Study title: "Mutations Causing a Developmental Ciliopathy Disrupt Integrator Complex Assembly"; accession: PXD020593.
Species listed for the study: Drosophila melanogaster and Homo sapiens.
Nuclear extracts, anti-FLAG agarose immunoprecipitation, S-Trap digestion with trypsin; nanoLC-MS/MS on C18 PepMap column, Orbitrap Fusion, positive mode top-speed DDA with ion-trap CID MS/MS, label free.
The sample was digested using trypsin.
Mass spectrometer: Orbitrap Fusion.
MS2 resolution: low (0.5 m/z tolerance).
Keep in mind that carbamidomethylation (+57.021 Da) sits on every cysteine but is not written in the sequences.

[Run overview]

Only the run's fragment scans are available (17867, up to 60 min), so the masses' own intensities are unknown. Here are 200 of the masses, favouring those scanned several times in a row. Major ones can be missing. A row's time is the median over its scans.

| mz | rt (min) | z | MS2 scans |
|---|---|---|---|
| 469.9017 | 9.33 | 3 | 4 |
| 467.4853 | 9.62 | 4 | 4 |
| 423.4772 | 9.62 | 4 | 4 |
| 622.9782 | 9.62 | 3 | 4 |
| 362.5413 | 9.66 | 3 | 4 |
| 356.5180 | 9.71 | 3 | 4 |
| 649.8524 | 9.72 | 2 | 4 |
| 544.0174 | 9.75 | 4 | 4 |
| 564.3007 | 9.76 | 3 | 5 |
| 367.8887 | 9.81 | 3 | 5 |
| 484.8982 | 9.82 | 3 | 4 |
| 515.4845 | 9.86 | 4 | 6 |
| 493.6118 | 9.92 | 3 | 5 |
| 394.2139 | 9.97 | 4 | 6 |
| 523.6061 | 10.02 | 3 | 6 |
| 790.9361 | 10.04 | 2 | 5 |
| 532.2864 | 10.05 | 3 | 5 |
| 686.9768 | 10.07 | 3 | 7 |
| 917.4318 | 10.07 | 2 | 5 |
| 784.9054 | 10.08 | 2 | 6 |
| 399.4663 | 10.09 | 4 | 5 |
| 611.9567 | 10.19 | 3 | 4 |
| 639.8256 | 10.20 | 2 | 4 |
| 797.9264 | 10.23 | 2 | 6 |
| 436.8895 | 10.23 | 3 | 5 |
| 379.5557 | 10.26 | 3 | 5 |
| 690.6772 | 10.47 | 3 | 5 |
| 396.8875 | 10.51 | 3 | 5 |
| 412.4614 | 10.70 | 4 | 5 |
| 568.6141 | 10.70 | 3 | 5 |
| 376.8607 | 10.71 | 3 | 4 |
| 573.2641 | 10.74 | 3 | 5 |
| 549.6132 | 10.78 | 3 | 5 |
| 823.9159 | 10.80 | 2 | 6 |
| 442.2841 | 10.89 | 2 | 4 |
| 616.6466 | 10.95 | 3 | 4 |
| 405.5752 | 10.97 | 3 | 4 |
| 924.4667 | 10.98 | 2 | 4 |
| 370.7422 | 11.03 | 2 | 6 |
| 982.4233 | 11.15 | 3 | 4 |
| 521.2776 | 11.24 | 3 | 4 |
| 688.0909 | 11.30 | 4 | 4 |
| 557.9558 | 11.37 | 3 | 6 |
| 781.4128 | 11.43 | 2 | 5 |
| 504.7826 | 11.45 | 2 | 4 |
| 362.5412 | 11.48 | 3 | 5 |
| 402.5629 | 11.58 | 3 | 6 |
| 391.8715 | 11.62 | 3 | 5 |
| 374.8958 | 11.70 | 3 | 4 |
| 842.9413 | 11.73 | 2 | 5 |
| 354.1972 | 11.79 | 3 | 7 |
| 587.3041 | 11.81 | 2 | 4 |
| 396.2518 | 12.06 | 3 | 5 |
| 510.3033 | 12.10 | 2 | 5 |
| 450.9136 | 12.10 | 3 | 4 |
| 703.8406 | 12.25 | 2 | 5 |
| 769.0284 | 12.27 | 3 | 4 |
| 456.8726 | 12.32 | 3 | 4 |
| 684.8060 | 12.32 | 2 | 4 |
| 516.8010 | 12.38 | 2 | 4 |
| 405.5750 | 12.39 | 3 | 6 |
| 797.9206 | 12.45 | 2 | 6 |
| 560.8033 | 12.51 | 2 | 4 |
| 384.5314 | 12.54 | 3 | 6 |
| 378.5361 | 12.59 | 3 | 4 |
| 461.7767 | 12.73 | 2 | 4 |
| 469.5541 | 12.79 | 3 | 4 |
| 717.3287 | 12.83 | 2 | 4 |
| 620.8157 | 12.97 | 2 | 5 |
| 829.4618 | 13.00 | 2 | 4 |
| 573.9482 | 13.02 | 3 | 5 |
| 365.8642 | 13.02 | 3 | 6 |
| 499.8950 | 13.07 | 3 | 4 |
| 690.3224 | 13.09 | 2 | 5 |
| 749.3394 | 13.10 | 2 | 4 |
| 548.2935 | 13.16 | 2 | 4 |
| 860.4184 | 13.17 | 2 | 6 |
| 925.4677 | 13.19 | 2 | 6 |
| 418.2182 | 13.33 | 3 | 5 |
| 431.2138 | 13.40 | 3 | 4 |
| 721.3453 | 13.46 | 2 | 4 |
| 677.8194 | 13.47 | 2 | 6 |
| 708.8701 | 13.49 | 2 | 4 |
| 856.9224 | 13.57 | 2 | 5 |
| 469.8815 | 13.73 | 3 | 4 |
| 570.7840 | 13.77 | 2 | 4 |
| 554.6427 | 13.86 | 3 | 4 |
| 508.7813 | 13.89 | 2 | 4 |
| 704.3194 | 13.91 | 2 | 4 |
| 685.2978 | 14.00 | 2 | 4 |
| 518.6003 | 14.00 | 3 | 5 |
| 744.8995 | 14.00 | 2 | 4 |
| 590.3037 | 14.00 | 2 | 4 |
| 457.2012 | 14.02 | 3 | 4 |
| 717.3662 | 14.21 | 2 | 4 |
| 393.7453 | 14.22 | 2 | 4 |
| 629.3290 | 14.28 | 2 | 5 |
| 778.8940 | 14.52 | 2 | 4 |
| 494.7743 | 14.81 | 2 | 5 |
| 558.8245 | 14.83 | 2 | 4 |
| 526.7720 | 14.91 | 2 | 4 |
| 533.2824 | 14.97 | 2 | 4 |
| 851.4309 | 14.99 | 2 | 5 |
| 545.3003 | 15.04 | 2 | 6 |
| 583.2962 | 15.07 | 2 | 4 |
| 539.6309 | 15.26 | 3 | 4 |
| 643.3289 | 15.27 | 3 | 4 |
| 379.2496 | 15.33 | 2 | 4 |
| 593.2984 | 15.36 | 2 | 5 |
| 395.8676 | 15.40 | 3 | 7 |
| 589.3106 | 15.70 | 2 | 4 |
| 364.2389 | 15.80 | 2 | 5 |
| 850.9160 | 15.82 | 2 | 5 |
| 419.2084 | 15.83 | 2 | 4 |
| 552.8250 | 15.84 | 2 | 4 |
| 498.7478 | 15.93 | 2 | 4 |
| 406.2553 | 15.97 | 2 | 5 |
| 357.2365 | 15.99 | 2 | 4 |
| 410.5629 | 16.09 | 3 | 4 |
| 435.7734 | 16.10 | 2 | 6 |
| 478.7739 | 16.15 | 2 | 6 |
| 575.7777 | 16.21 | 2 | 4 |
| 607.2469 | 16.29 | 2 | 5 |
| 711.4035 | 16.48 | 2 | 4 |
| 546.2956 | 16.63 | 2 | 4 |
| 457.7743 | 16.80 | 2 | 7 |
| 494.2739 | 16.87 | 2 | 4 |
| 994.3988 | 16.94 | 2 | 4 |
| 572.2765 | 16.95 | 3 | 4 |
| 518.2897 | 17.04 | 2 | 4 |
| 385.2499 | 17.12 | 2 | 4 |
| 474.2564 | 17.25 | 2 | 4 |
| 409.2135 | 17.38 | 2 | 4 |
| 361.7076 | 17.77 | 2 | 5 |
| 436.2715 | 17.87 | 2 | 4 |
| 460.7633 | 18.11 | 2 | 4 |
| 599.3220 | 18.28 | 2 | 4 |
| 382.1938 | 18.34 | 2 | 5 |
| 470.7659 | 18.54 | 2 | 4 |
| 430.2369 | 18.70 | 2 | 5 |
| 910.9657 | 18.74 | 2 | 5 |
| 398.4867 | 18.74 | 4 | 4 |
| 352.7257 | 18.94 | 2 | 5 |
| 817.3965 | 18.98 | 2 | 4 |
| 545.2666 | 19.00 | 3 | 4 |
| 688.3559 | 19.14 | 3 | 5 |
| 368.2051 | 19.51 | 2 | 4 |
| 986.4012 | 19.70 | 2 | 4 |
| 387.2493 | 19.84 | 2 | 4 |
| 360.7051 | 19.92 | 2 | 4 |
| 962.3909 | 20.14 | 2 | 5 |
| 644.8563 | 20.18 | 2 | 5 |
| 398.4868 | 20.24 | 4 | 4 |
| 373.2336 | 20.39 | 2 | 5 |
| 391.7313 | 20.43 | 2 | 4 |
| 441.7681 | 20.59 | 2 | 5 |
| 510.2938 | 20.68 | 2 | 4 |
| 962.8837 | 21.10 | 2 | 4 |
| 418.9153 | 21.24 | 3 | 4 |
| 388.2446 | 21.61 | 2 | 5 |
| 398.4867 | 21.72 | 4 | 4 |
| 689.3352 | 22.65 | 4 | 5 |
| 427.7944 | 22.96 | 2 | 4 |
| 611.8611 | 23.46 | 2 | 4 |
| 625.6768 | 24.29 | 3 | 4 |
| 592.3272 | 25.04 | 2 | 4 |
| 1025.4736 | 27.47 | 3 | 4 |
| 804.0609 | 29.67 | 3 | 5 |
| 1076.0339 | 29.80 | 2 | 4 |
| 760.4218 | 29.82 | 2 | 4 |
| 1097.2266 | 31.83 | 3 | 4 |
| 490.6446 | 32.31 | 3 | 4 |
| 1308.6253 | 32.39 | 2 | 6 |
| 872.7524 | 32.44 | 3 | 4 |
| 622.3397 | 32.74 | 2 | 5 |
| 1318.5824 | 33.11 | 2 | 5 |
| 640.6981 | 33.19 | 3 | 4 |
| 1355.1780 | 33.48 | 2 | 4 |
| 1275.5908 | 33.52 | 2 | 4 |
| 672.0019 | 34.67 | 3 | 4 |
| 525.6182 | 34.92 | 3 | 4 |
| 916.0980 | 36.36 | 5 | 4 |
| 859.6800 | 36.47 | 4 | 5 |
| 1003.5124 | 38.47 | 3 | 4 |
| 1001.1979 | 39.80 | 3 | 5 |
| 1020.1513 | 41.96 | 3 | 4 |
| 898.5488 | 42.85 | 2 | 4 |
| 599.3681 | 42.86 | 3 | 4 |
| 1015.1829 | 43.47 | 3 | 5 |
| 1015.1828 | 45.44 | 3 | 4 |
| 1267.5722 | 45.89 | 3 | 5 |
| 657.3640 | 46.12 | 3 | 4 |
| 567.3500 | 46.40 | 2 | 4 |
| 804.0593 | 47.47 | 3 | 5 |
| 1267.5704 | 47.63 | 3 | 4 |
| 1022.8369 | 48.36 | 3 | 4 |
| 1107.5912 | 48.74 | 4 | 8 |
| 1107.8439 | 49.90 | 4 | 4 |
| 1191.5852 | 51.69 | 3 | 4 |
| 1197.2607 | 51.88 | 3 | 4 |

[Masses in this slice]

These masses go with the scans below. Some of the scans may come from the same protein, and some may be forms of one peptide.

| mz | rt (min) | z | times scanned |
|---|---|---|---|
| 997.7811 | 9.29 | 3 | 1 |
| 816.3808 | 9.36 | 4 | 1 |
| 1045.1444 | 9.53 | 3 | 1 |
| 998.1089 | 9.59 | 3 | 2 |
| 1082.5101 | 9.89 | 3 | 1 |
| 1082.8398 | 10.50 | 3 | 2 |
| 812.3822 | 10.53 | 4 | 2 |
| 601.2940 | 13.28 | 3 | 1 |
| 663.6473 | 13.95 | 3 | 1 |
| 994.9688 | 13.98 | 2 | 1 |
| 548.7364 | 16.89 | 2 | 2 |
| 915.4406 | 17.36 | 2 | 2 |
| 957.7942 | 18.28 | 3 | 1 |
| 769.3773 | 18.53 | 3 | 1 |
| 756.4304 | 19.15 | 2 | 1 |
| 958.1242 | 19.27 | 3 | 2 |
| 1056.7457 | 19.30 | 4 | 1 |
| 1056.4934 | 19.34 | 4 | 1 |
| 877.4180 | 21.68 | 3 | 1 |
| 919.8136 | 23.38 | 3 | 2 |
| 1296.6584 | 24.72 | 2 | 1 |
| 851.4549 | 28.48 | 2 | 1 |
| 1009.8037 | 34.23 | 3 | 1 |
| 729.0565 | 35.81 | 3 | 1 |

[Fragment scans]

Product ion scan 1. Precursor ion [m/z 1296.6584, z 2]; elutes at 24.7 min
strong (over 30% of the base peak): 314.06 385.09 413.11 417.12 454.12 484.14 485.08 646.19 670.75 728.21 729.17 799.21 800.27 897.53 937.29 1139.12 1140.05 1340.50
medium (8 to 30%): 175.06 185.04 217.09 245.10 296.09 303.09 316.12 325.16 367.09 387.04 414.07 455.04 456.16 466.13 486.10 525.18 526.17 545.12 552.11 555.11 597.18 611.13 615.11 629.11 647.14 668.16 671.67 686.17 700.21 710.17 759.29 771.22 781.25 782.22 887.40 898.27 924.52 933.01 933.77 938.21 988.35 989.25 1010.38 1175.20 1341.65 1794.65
Identified fragments:
mz,ion
175.06,y1
217.09,a2
245.10,b2
303.09,y2
316.12,b3
385.09,a4
413.11,b4
414.07,b4 M+1
417.12,y3
545.12,y4
611.13,b6-18
629.11,b6
646.19,y5
647.14,y5 M+1
670.75,y12(2+)
700.21,a7
710.17,b7-18
728.21,b7
759.29,y6
771.22,a8
781.25,b8-18
782.22,b8-18 M+1
799.21,b8
800.27,b8 M+1
887.40,y7
897.53,y16(2+)
933.01,y17(2+)
988.35,y8
989.25,y8 M+1
1139.12,y21(2+)
1340.50,y12
1341.65,y12 M+1
Putative peptide: MLAPSEVAPINEPPSATQITQNQR 99%

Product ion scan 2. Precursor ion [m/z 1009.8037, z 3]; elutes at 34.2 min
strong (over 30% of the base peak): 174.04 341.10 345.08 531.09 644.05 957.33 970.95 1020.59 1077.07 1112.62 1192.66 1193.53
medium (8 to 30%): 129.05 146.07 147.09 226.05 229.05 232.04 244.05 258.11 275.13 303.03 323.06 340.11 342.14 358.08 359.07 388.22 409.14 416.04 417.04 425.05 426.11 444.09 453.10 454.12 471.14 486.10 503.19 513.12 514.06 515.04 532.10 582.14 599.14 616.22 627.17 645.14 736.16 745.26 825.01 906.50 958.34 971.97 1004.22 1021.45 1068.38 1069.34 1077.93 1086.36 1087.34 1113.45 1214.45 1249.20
Identified fragments:
mz,ion
129.05,y1-18
146.07,a1
147.09,y1
174.04,b1
258.11,y2-17
275.13,y2
303.03,b2
388.22,y3
417.04,b3
453.10,y12(3+)
503.19,y4
513.12,b4-18
514.06,b4-17
515.04,b4-17 M+1
531.09,b4
532.10,b4 M+1
616.22,y5 or a5
627.17,b5-17
745.26,y6
825.01,y14(2+)
906.50,y15(2+)
957.33,y8
958.34,y8 M+1
970.95,y16(2+)
1020.59,y17(2+)
1077.07,y18(2+)
1086.36,y9
1112.62,y19(2+)
1192.66,y20(2+)
1214.45,y10
1249.20,y21(2+)
Putative peptide: [Acetyl]-MENNICAIVEYEYAAKEPDELDLQK 99%

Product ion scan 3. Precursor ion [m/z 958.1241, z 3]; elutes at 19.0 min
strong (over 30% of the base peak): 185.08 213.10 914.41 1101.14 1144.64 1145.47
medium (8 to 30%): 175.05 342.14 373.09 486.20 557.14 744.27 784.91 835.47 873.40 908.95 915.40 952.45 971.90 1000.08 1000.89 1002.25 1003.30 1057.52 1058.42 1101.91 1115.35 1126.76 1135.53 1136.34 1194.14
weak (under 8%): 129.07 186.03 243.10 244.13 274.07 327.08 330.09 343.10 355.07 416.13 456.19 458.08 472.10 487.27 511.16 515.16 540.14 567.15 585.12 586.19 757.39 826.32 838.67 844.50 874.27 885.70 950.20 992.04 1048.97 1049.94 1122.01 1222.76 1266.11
Identified fragments:
mz,ion
175.05,y1
185.08,a2
213.10,b2
342.14,b3
416.13,y3
486.20,b5
487.27,b5 M+1
515.16,y4
744.27,y7 or b17-18(2+)
784.91,y15(2+)
826.32,y16-18(2+)
835.47,y16(2+)
873.40,y8
914.41,y18(2+)
952.45,precursor-18(3+)
971.90,y19(2+)
1000.08,y20(2+)
1000.89,b21(2+)
1057.52,y21(2+)
1101.14,y22(2+)
1144.64,y23(2+)
1194.14,y24(2+)
1222.76,y25(2+)
1266.11,y26(2+)
Putative peptide: VLESGVSSN[Deamidated]GNGTTGSGDHIEEGTAVQLR 55%; else VLESGVSSNGN[Deamidated]GTTGSGDHIEEGTAVQLR 40%

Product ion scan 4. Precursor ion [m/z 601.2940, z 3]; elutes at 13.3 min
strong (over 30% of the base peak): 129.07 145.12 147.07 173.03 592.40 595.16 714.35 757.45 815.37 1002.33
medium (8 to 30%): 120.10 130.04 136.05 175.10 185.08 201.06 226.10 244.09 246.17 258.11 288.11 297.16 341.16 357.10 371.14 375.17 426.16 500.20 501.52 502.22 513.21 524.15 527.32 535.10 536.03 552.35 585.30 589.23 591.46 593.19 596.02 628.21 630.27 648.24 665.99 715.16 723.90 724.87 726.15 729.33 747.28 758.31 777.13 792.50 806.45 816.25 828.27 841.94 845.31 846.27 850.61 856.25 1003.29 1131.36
Identified fragments:
mz,ion
129.07,y1-18
145.12,a2
147.07,y1
173.03,b2
246.17,y2
288.11,b3
357.10,b4-18 or y3-18
375.17,y3 or b4
501.52,y8(2+)
513.21,b10(2+)
535.10,y4
595.16,precursor-18(3+)
630.27,y10(2+) or y5-18
648.24,y5
665.99,y11(2+)
714.35,y12(2+) or b13(2+)
757.45,y13(2+)
777.13,y6
815.37,y14(2+)
828.27,b15(2+)
1002.33,y8
1003.29,y8 M+1
1131.36,y9
Putative peptide: TADSPAKEPQEICEVK 99%

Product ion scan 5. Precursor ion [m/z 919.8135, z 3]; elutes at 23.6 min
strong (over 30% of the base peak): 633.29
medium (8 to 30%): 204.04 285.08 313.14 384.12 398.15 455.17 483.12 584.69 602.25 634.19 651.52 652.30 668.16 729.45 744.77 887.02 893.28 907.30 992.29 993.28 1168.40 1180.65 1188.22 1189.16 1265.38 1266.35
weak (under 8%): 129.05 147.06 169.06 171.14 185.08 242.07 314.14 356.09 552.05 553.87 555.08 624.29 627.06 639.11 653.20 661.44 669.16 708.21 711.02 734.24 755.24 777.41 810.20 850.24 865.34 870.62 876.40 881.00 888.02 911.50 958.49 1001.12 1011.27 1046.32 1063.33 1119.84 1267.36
Identified fragments:
mz,ion
129.05,y1-18
147.06,y1
171.14,b2
285.08,b3
356.09,a4
384.12,b4
455.17,b5
552.05,b6-17
584.69,y12(2+)
624.29,y6
633.29,y13(2+) or b14(2+)
668.16,b7
708.21,y7-17
810.20,b9
893.28,b10-18
911.50,b10
992.29,b11-18
993.28,b11-17
1168.40,y12
1265.38,y13 or b14
Putative peptide: AVNVANVAATVPTGGAVPPASTSTSTSTTK 90%

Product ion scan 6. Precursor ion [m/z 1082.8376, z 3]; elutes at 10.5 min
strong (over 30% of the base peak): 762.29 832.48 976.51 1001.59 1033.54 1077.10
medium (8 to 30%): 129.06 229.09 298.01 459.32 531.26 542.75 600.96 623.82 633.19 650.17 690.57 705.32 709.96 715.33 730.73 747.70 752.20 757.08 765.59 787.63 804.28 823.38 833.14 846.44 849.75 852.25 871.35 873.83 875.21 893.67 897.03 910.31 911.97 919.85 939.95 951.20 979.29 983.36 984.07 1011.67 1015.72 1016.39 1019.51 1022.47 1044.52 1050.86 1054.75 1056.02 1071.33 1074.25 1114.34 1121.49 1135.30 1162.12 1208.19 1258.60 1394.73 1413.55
Identified fragments:
mz,ion
129.06,y1-18
298.01,b3-17
531.26,y4
832.48,y7
849.75,y16(2+)
875.21,b17(2+)
951.20,y18(2+)
976.51,b19(2+)
1001.59,y19(2+)
1077.10,precursor-18(3+)
1114.34,b11 or b22(2+)
1121.49,y10
1135.30,y21(2+)
1208.19,b24(2+)
1413.55,b28-18(2+)
Putative peptide: KVSNTASTTSHMTTTNSSN[Deamidated]SSTTSVTTQQQK 40%; else KVSNTASTTSHMTTTN[Deamidated]SSNSSTTSVTTQQQK 20%; else KVSN[Deamidated]TASTTSHMTTTNSSNSSTTSVTTQQQK 15%

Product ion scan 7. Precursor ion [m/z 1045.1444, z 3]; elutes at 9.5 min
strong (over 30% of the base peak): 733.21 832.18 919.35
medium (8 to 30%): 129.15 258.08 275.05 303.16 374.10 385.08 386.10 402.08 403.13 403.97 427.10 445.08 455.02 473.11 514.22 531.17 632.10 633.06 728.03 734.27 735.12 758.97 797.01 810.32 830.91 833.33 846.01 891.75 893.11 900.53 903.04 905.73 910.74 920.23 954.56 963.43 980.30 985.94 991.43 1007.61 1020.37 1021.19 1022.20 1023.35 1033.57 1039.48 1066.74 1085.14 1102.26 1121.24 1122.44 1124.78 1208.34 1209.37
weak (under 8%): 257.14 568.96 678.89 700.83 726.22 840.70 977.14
Identified fragments:
mz,ion
275.05,y2
385.08,y3-18 or b4-17
402.08,b4
403.13,y3
403.97,y3 M+1
445.08,a5
455.02,b5-18
473.11,b5
531.17,y4
632.10,y5
633.06,y5 M+1
733.21,y6
734.27,y6 M+1
810.32,b16-18(2+)
832.18,y7 or b9-17
910.74,b18-18(2+)
919.35,y8
920.23,y8 M+1
963.43,b19(2+)
1020.37,y9
1208.34,y11
1209.37,y11 M+1
Putative peptide: VSNTASTTSHM[Oxidation]TTTNSSNSSTTSVTTQQQK 90%

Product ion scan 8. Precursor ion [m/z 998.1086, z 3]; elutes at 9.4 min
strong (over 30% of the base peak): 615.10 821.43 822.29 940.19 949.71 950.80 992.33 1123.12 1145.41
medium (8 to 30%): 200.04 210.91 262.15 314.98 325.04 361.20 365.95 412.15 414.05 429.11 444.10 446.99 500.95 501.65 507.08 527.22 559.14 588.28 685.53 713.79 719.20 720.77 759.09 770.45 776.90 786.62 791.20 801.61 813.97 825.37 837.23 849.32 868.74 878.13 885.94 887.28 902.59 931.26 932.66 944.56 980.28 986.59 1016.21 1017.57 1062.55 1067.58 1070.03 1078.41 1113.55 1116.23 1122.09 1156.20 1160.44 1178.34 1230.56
Identified fragments:
mz,ion
262.15,y2
429.11,b5-18
446.99,b5
507.08,y5
822.29,y15(2+)
885.94,y16(2+)
887.28,y8
940.19,y26(3+) or b27(3+)
950.80,y17(2+)
992.33,precursor-18(3+)
1122.09,b21(2+)
Putative peptide: SSNASSSQSQEEKPTSQLNN[Deamidated]HQDASSSR 30%; else SSN[Deamidated]ASSSQSQEEKPTSQLNNHQDASSSR 20%; else SSNASSSQSQEEKPTSQLN[Deamidated]NHQDASSSR 15%

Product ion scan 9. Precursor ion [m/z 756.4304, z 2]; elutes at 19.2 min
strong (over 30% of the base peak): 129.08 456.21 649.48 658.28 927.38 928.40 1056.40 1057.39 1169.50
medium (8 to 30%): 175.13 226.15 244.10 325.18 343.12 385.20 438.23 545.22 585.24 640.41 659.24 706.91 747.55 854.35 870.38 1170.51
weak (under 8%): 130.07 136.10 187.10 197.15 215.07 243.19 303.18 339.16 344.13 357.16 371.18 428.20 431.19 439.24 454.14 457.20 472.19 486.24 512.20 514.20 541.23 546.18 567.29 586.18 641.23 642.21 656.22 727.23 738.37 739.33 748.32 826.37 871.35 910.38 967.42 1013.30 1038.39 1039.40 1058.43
Identified fragments:
mz,ion
175.13,y1
187.10,a2
197.15,b2-18
215.07,b2
303.18,y2
325.18,b3-18
343.12,b3
428.20,a4
431.19,y3
438.23,b4-18
456.21,b4
457.20,b4 M+1
545.22,y4
546.18,y4 M+1
567.29,b5-18
585.24,b5
586.18,b5 M+1
640.41,y5-18 or y11-18(2+)
642.21,b6
649.48,y11(2+)
658.28,y5
659.24,y5 M+1
706.91,y12(2+)
738.37,b7-17
747.55,precursor-18(2+)
854.35,b8
870.38,y7
871.35,y7 M+1
910.38,y8-17
927.38,y8
928.40,y8 M+1
967.42,b9
1038.39,y9-18
1039.40,y9-17
1056.40,y9
1057.39,y9 M+1
1169.50,y10
1170.51,y10 M+1
Putative peptide: VDKLEGLVLNQQR 99%

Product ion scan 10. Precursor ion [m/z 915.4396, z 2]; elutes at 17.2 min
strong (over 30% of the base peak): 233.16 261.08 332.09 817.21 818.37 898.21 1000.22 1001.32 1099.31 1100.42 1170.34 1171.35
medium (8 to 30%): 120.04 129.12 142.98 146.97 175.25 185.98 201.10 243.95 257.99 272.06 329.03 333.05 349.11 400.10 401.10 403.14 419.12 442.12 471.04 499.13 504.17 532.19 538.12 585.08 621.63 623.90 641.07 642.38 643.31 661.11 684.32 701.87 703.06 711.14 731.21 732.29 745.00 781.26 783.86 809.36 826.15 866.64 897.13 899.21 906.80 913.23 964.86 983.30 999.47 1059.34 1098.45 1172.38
Identified fragments:
mz,ion
120.04,imm(F)
146.97,y1
233.16,a2
261.08,b2
332.09,b3
349.11,y3
403.14,b4
504.17,a5
532.19,b5
711.14,y7
731.21,b7
826.15,y8
913.23,y9
1000.22,y10
1001.32,y10 M+1
1099.31,y11
1170.34,y12
1171.35,y12 M+1
Putative peptide: LFAAEQAVSSN[Deamidated]SSSTTTK 95%

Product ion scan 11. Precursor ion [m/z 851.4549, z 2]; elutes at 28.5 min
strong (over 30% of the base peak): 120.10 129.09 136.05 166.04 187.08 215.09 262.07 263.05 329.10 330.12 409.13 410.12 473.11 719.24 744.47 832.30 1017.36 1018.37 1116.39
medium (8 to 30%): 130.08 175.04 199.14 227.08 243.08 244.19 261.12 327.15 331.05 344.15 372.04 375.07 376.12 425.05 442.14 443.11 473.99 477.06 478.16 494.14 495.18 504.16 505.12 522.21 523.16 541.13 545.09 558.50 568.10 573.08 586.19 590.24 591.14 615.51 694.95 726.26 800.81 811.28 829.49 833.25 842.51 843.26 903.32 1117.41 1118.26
Identified fragments:
mz,ion
175.04,y1
187.08,a2
215.09,b2
344.15,b3
375.07,y3
473.11,b4
504.16,y4
568.10,b5-18
586.19,b5
591.14,y5
615.51,y11(2+)
719.24,y6
744.47,y13(2+)
800.81,y14(2+)
832.30,y7
842.51,precursor-18(2+)
903.32,y8
1017.36,y9
1018.37,y9 M+1
1116.39,y10
1117.41,y10 M+1
Putative peptide: TIEELVNALKSEAER 99%

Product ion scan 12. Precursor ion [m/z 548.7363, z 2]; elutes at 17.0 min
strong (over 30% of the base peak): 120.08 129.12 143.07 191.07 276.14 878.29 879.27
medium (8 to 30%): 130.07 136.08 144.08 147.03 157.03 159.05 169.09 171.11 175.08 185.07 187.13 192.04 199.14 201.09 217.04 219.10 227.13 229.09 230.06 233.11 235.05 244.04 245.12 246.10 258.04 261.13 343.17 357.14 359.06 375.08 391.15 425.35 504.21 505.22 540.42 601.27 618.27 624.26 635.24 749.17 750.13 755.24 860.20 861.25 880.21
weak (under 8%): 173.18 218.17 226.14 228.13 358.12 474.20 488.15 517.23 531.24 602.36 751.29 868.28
Identified fragments:
mz,ion
129.12,y1-18
147.03,y1
191.07,a2
201.09,b2-18
219.10,b2
258.04,y2-18
276.14,y2
375.08,y6(2+)
391.15,y3
504.21,y4
618.27,y5-17
635.24,y5
749.17,y6
878.29,y7
Putative peptide: SMENMLDEK 99%

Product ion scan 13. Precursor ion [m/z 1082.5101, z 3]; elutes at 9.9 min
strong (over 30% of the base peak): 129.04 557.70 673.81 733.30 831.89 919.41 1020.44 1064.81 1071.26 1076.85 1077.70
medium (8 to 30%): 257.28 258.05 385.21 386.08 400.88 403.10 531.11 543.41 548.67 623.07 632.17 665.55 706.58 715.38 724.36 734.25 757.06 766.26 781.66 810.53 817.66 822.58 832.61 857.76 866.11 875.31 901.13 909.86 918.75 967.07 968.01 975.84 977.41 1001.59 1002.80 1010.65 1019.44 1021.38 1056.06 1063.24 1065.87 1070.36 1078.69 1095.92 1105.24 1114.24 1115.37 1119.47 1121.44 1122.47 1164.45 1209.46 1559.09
Relative to scan 7, the neutral mass is about 112.10 Da heavier. The peaks in common include that scan's y3, y4, y5, y6, y8 and y9. Moved by the same mass, divided by the ion's charge: that scan's b19(2+) to 1019.44 (b20(2+) here).
Identified fragments:
mz,ion
129.04,y1-18
258.05,y2-17
385.21,y3-18
403.10,y3
531.11,y4
557.70,b11(2+)
632.17,y5
673.81,b13(2+)
715.38,y6-18 or b14-18(2+)
724.36,b14(2+)
733.30,y6
734.25,y6 M+1
757.06,y21(3+)
766.26,b15-17(2+) or b15-18(2+)
831.89,b16(2+)
875.31,b17(2+)
909.86,b18-18(2+)
918.75,b18(2+)
919.41,y8
967.07,b19-18(2+)
975.84,b19(2+)
977.41,b10
1019.44,b20(2+)
1020.44,y9
1021.38,y9 M+1
1063.24,b21(2+)
1121.44,y10
1122.47,y10 M+1
1164.45,b23(2+)
1559.09,y30(2+)
Putative peptide: KVSNTASTTSHMTTTNSSNSSTTSVTTQQQK 99%

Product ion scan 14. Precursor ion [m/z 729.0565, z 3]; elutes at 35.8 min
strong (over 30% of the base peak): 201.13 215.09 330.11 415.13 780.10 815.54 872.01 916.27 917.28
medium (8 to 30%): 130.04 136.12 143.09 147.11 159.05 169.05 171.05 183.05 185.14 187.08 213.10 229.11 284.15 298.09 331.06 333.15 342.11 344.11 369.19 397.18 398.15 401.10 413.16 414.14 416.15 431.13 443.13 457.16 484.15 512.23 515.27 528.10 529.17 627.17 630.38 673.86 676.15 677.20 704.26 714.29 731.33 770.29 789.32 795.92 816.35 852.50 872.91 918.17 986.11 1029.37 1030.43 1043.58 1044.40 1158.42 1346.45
Identified fragments:
mz,ion
130.04,y1-17
147.11,y1
159.05,imm(W)
187.08,a2
215.09,b2
330.11,b3
333.15,y2
443.13,b4
515.27,y8(2+)
627.17,b6
630.38,y10(2+)
673.86,y11(2+)
704.26,y5
780.10,y13(2+)
815.54,y14(2+)
872.01,y15(2+)
916.27,y7
917.28,y7 M+1
986.11,y17(2+)
1029.37,y8
1043.58,y18(2+)
1158.42,y9
1346.45,y11
Putative peptide: VDDIIAVISTELPDKGWWK 99%

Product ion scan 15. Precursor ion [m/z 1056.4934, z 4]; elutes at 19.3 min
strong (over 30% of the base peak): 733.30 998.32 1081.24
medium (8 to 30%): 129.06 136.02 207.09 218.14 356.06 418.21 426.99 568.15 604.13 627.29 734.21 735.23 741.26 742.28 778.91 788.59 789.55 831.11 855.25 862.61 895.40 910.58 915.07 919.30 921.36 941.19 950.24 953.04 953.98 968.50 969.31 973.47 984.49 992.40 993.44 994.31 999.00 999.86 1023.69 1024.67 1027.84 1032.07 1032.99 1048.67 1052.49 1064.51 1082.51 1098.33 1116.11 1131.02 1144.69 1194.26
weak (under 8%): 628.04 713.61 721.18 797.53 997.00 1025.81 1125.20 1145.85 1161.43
Identified fragments:
mz,ion
129.06,y1-18
136.02,imm(Y)
207.09,a2
218.14,y2
418.21,y4
604.13,y6
627.29,y12(2+)
721.18,y21(3+)
733.30,y14(2+)
741.26,y7
742.28,y7 M+1
797.53,y15(2+)
831.11,b15(2+)
855.25,y25(3+) or y16(2+)
895.40,b16(2+)
953.04,b17(2+)
968.50,y9
997.00,y19(2+)
1032.07,b19(2+)
1081.24,y21(2+)
1144.69,b22(2+)
1161.43,b33(3+)
1194.26,b23(2+)
Putative peptide: YAPEEAKEDVAEAKEEDASPAGVQDQPDGVENLHSVAEAK 90%

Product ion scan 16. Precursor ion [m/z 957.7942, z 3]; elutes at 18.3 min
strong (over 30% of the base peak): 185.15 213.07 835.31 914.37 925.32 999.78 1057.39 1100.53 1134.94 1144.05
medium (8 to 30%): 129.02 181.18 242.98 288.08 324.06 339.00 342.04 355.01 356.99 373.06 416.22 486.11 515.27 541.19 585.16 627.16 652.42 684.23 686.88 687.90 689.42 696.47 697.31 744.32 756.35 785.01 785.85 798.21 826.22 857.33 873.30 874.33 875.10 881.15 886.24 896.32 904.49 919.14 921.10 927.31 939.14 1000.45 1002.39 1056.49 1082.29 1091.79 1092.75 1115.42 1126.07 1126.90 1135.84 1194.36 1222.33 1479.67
Identified fragments:
mz,ion
185.15,a2
213.07,b2
288.08,y2
324.06,b3-18
342.04,b3
416.22,y3
486.11,b5
515.27,y4
585.16,b6
652.42,b14(2+)
684.23,y12(2+)
744.32,y7
756.35,y14(2+)
785.01,y15(2+)
835.31,y16(2+)
873.30,b9 or y8
914.37,y18(2+)
999.78,y20(2+) or b21(2+)
1002.39,y9
1057.39,y21(2+)
1100.53,y22(2+)
1115.42,y10
1144.05,y23(2+)
1222.33,y25(2+)
Putative peptide: VLESGVSSNGNGTTGSGDHIEEGTAVQLR 99%

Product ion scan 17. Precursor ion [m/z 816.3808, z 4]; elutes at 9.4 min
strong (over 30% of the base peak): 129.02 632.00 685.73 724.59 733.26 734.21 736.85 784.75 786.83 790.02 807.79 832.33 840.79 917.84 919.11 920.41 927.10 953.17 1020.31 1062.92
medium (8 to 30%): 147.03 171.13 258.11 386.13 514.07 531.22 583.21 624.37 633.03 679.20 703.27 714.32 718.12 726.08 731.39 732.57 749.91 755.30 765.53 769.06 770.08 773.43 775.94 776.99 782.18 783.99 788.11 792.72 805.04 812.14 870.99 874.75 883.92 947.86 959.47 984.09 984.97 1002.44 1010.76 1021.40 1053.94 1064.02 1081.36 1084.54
Identified fragments:
mz,ion
147.03,y1
514.07,y4-17
531.22,y4
583.21,b6-18
632.00,y5
633.03,y5 M+1
685.73,b20(3+)
733.26,y6
734.21,y6 M+1
792.72,y15(2+)
832.33,y7
840.79,b16(2+) or y16-18(2+)
874.75,b17-18(2+)
883.92,b17(2+)
919.11,y8
927.10,b18(2+)
1020.31,y9
1021.40,y9 M+1
Putative peptide: KVSNTASTTSHM[Oxidation]TTTN[Deamidated]SSNSSTTSVTTQQQK 40%; else KVSN[Deamidated]TASTTSHM[Oxidation]TTTNSSNSSTTSVTTQQQK 25%; else KVSNTASTTSHM[Oxidation]TTTNSSN[Deamidated]SSTTSVTTQQQK 10%

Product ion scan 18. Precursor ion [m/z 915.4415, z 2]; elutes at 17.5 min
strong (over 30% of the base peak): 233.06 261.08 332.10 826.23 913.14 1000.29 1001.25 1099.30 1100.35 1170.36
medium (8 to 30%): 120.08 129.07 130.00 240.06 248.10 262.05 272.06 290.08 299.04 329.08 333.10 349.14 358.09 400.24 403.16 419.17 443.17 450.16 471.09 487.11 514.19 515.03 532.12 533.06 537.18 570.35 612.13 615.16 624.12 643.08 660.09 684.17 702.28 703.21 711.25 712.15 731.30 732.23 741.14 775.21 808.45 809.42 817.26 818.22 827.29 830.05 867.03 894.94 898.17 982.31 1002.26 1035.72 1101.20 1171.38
Same precursor as scan 10 and at about the same time. Recurring here: scan 10's b7, y3, y7, y8, y9, y10, y11 and y12.
Identified fragments:
mz,ion
120.08,imm(F)
129.07,y1-18
233.06,a2
248.10,y2
261.08,b2
332.10,b3
349.14,y3
403.16,b4
450.16,y4
514.19,b5-18
532.12,b5
537.18,y5
624.12,y6
660.09,b6
703.21,a7
711.25,y7
731.30,b7
732.23,b7 M+1
826.23,y8
827.29,y8 M+1
913.14,y9
982.31,y10-18
1000.29,y10
1099.30,y11
1100.35,y11 M+1
1170.36,y12
1171.38,y12 M+1
Putative peptide: LFAAEQAVSSN[Deamidated]SSSTTTK 95%

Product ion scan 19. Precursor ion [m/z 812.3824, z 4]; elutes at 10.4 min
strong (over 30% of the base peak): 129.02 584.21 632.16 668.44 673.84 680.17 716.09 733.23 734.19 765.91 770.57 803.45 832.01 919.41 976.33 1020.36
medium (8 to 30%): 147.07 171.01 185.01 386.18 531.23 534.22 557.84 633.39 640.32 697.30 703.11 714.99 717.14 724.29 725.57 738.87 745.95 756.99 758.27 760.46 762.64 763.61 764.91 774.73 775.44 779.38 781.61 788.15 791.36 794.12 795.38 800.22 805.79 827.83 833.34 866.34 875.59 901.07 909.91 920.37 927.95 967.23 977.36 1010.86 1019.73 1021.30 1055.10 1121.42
Against scan 13, this peptide measures about 0.99 Da heavier. The peaks in common include that scan's b19(2+), b20(2+), y4, y5, y6, y8, y9 and y10.
Identified fragments:
mz,ion
129.02,y1-18
147.07,y1
531.23,y4
557.84,b11(2+)
584.21,b6-17 or b17(3+)
632.16,y5
673.84,b13(2+)
680.17,b20(3+)
724.29,b14(2+)
733.23,y6
734.19,y6 M+1
765.91,b15-18(2+)
774.73,b15(2+)
832.01,b16(2+)
875.59,b17(2+)
909.91,b18-18(2+)
919.41,y8
920.37,y8 M+1
976.33,b19(2+)
1010.86,b20-18(2+)
1019.73,b20(2+)
1020.36,y9
1021.30,y9 M+1
1121.42,y10
Putative peptide: KVSNTASTTSHMTTTNSSN[Deamidated]SSTTSVTTQQQK 50%; else KVSNTASTTSHMTTTN[Deamidated]SSNSSTTSVTTQQQK 30%; else KVSNTASTTSHMTTTNSSNSSTTSVTTQQQK isolated at M+1 10%

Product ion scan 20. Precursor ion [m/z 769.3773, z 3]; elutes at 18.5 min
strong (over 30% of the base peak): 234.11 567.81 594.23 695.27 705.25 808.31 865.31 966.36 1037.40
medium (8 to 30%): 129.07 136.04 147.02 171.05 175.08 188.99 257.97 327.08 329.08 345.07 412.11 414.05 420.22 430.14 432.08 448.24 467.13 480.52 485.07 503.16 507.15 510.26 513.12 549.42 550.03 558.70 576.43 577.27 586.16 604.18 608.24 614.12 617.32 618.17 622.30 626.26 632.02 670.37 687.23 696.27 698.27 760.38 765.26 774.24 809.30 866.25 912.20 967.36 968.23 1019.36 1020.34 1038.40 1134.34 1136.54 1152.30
Identified fragments:
mz,ion
147.02,y1
175.08,b2
234.11,y2
257.97,b3-18
345.07,b4-18
420.22,y4
432.08,b5-18
507.15,y5
586.16,b13(2+)
594.23,y6
604.18,b7-18
622.30,b7
626.26,b14-18(2+)
695.27,y7
696.27,y7 M+1
705.25,y15(2+) or b8-18
808.31,y8
809.30,y8 M+1
865.31,y9
866.25,y9 M+1
966.36,y10
967.36,y10 M+1
1037.40,y11
1038.40,y11 M+1
1136.54,y12
Putative peptide: SSTSSATTSSATTVATGLTSSSVSK 99%

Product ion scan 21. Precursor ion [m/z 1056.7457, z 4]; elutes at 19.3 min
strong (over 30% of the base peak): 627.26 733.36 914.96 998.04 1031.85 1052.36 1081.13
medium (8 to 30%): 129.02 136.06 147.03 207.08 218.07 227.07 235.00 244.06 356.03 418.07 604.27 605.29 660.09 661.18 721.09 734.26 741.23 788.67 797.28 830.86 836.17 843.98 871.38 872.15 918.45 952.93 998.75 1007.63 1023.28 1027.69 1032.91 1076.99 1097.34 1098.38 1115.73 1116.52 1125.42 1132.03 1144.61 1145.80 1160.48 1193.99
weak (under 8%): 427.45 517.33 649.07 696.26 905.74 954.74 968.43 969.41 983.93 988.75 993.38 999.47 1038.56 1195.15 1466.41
Identified fragments:
mz,ion
129.02,y1-18
136.06,imm(Y)
147.03,y1
207.08,a2
218.07,y2
235.00,b2
418.07,y4
604.27,y6
627.26,y12(2+)
661.18,b6
733.36,y14(2+)
741.23,y7
797.28,y15(2+)
830.86,b15(2+)
918.45,b8
952.93,b17(2+)
968.43,y9
1007.63,y29(3+)
1031.85,b19(2+)
1081.13,y21(2+)
1097.34,y10
1098.38,y10 M+1
1115.73,b21(2+) or y22-18(2+)
1144.61,b22(2+)
1160.48,y23(2+)
1193.99,b23(2+)
Putative peptide: YAPEEAKEDVAEAKEEDASPAGVQDQPDGVENLHSVAEAK isolated at M+1 98%

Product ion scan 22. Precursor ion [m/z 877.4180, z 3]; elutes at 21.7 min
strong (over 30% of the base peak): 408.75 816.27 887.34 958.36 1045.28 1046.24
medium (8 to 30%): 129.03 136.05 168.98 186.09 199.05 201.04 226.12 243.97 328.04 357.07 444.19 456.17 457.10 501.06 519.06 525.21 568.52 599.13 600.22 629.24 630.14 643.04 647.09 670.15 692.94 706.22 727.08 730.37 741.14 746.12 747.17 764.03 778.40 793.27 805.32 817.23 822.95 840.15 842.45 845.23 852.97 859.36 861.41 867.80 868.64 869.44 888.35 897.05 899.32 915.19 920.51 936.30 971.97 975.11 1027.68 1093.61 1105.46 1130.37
Identified fragments:
mz,ion
129.03,y1-18
201.04,y2-17
408.75,y8(2+)
444.19,y9(2+)
501.06,b6-18
519.06,b6
647.09,b7
793.27,b16(2+)
816.27,y8
817.23,y8 M+1
887.34,y9
888.35,y9 M+1
958.36,y10
1045.28,y11
1046.24,y11 M+1
1130.37,b12
Putative peptide: GSSDTAQVDTPAIENVSAAPETEAAAK 90%

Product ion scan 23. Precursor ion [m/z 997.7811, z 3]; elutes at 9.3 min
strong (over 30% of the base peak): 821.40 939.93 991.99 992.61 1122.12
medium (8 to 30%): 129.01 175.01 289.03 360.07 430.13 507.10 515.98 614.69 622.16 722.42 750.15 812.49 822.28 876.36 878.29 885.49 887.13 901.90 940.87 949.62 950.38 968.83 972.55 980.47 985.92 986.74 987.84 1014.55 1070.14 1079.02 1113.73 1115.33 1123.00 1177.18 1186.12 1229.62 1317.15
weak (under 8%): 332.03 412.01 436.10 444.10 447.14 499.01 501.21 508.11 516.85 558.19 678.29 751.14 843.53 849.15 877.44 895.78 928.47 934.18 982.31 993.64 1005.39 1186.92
Identified fragments:
mz,ion
289.03,b3
360.07,b4
436.10,y4
444.10,y8(2+)
447.14,b5
501.21,y9(2+)
507.10,y5
508.11,y5 M+1
558.19,y10(2+)
614.69,y11(2+)
622.16,y6
722.42,y13(2+)
750.15,y7
751.14,y7 M+1
812.49,y15-18(2+)
821.40,y15(2+)
849.15,y23(3+)
878.29,y24(3+)
885.49,y16(2+)
887.13,y8
901.90,y25(3+)
939.93,y26(3+) or b27(3+)
950.38,y17(2+)
968.83,y27(3+)
991.99,precursor-18(3+)
1005.39,y18-18(2+)
1014.55,y18(2+)
1115.33,y10
1122.12,y20(2+)
1186.12,y21(2+)
1229.62,y22(2+)
Putative peptide: SSNASSSQSQEEKPTSQLNNHQDASSSR 99%

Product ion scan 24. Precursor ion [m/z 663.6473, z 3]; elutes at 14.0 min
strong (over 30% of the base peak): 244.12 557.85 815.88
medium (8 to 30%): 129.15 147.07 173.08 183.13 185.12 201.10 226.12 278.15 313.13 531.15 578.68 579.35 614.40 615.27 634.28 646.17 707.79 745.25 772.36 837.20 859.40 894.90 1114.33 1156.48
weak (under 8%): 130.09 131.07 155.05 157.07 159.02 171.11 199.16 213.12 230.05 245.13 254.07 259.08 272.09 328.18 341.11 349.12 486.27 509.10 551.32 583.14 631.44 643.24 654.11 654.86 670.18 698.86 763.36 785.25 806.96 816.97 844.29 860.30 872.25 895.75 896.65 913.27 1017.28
Identified fragments:
mz,ion
147.07,y1
173.08,a2
201.10,b2
226.12,y2-18
244.12,y2
254.07,b3-18
272.09,b3
341.11,b4-18
531.15,y5
578.68,y11(2+)
634.28,y12-18(2+)
643.24,y12(2+)
646.17,y6
707.79,y13(2+)
745.25,y7
772.36,y14(2+)
815.88,y15(2+)
844.29,y8
859.40,y16(2+)
894.90,y17(2+)
1017.28,b10
1156.48,y11
Putative peptide: EAASSEEEPSKVVDSAEPK 99%

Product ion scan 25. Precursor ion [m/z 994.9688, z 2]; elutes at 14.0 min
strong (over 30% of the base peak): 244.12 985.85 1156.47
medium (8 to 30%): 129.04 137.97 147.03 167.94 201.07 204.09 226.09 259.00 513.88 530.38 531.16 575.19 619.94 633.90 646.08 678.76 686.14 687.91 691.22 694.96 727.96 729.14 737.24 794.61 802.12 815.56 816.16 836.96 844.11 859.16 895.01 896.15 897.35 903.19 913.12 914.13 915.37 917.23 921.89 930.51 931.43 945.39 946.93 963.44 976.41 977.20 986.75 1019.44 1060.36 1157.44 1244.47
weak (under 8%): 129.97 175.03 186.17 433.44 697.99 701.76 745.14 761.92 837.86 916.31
Same neutral mass as scan 24, at another charge and at about the same time. The peaks in common include that scan's b2, y1, y5, y6, y7, y8, y11 and y17(2+).
Identified fragments:
mz,ion
129.04,y1-18
147.03,y1
201.07,b2
226.09,y2-18
244.12,y2 or a3
530.38,y10(2+)
531.16,y5
575.19,b6
646.08,y6
686.14,b7-18
745.14,y7
844.11,y8
895.01,y17(2+)
930.51,y18(2+) or b9
985.85,precursor-18(2+)
1156.47,y11
1157.44,y11 M+1
1244.47,b12
Putative peptide: EAASSEEEPSKVVDSAEPK 99%

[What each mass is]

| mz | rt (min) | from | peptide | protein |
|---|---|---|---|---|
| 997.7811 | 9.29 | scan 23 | SSNASSSQSQEEKPTSQLNNHQDASSSR | cindr |
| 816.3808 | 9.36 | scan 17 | KVSNTASTTSHM[Oxidation]TTTN[Deamidated]SSNSSTTSVTTQQQK (only a guess) | cindr, if the peptide is right |
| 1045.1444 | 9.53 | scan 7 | VSNTASTTSHM[Oxidation]TTTNSSNSSTTSVTTQQQK | cindr |
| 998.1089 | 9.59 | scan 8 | SSNASSSQSQEEKPTSQLNN[Deamidated]HQDASSSR (only a guess) | cindr, if the peptide is right |
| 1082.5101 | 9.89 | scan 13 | KVSNTASTTSHMTTTNSSNSSTTSVTTQQQK | cindr |
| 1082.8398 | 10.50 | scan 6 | KVSNTASTTSHMTTTNSSN[Deamidated]SSTTSVTTQQQK (only a guess) | cindr, if the peptide is right |
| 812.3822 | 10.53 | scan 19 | KVSNTASTTSHMTTTNSSN[Deamidated]SSTTSVTTQQQK (modification uncertain) | cindr |
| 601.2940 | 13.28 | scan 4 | TADSPAKEPQEICEVK | LD45254p (Q9V9U3) |
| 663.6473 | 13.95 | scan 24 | EAASSEEEPSKVVDSAEPK | LD45254p (Q9V9U3) |
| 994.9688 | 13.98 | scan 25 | EAASSEEEPSKVVDSAEPK | LD45254p (Q9V9U3) |
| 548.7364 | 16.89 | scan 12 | SMENMLDEK | cindr |
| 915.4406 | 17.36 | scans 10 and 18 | LFAAEQAVSSN[Deamidated]SSSTTTK | cindr |
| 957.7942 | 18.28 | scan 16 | VLESGVSSNGNGTTGSGDHIEEGTAVQLR | cindr |
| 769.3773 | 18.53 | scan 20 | SSTSSATTSSATTVATGLTSSSVSK | cindr |
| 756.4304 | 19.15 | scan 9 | VDKLEGLVLNQQR | cindr |
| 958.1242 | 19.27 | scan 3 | VLESGVSSN[Deamidated]GNGTTGSGDHIEEGTAVQLR (site uncertain) | cindr |
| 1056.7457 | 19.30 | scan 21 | YAPEEAKEDVAEAKEEDASPAGVQDQPDGVENLHSVAEAK isolated at M+1 | a variant or close relative of LD45254p (Q9V9U3) |
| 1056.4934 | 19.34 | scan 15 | YAPEEAKEDVAEAKEEDASPAGVQDQPDGVENLHSVAEAK | a variant or close relative of LD45254p (Q9V9U3) |
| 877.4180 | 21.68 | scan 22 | GSSDTAQVDTPAIENVSAAPETEAAAK | LD45254p (Q9V9U3) |
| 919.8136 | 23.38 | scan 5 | AVNVANVAATVPTGGAVPPASTSTSTSTTK | cindr |
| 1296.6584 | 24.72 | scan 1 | MLAPSEVAPINEPPSATQITQNQR | cindr |
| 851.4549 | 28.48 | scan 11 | TIEELVNALKSEAER | cindr |
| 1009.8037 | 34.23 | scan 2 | [Acetyl]-MENNICAIVEYEYAAKEPDELDLQK | cindr |
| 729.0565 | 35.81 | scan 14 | VDDIIAVISTELPDKGWWK | cindr |

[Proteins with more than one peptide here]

- Scans 1, 2, 3, 5, 7, 9, 10, 11, 12, 13, 14, 16, 18, 19, 20 and 23: 13 peptides of SD08724p (cindr, Q7YU85). These scans cover residues 1-25, 60-88, 177-206, 274-292, 309-363, 456-489, 708-725, 800-827 and 835-862 of its 880 residues. Scans 6, 8 and 17 may belong here too.
- Scans 4, 15, 21, 22, 24 and 25: 4 peptides of LD45254p (anon-WO0118547.398, Q9V9U3) or of its close relatives.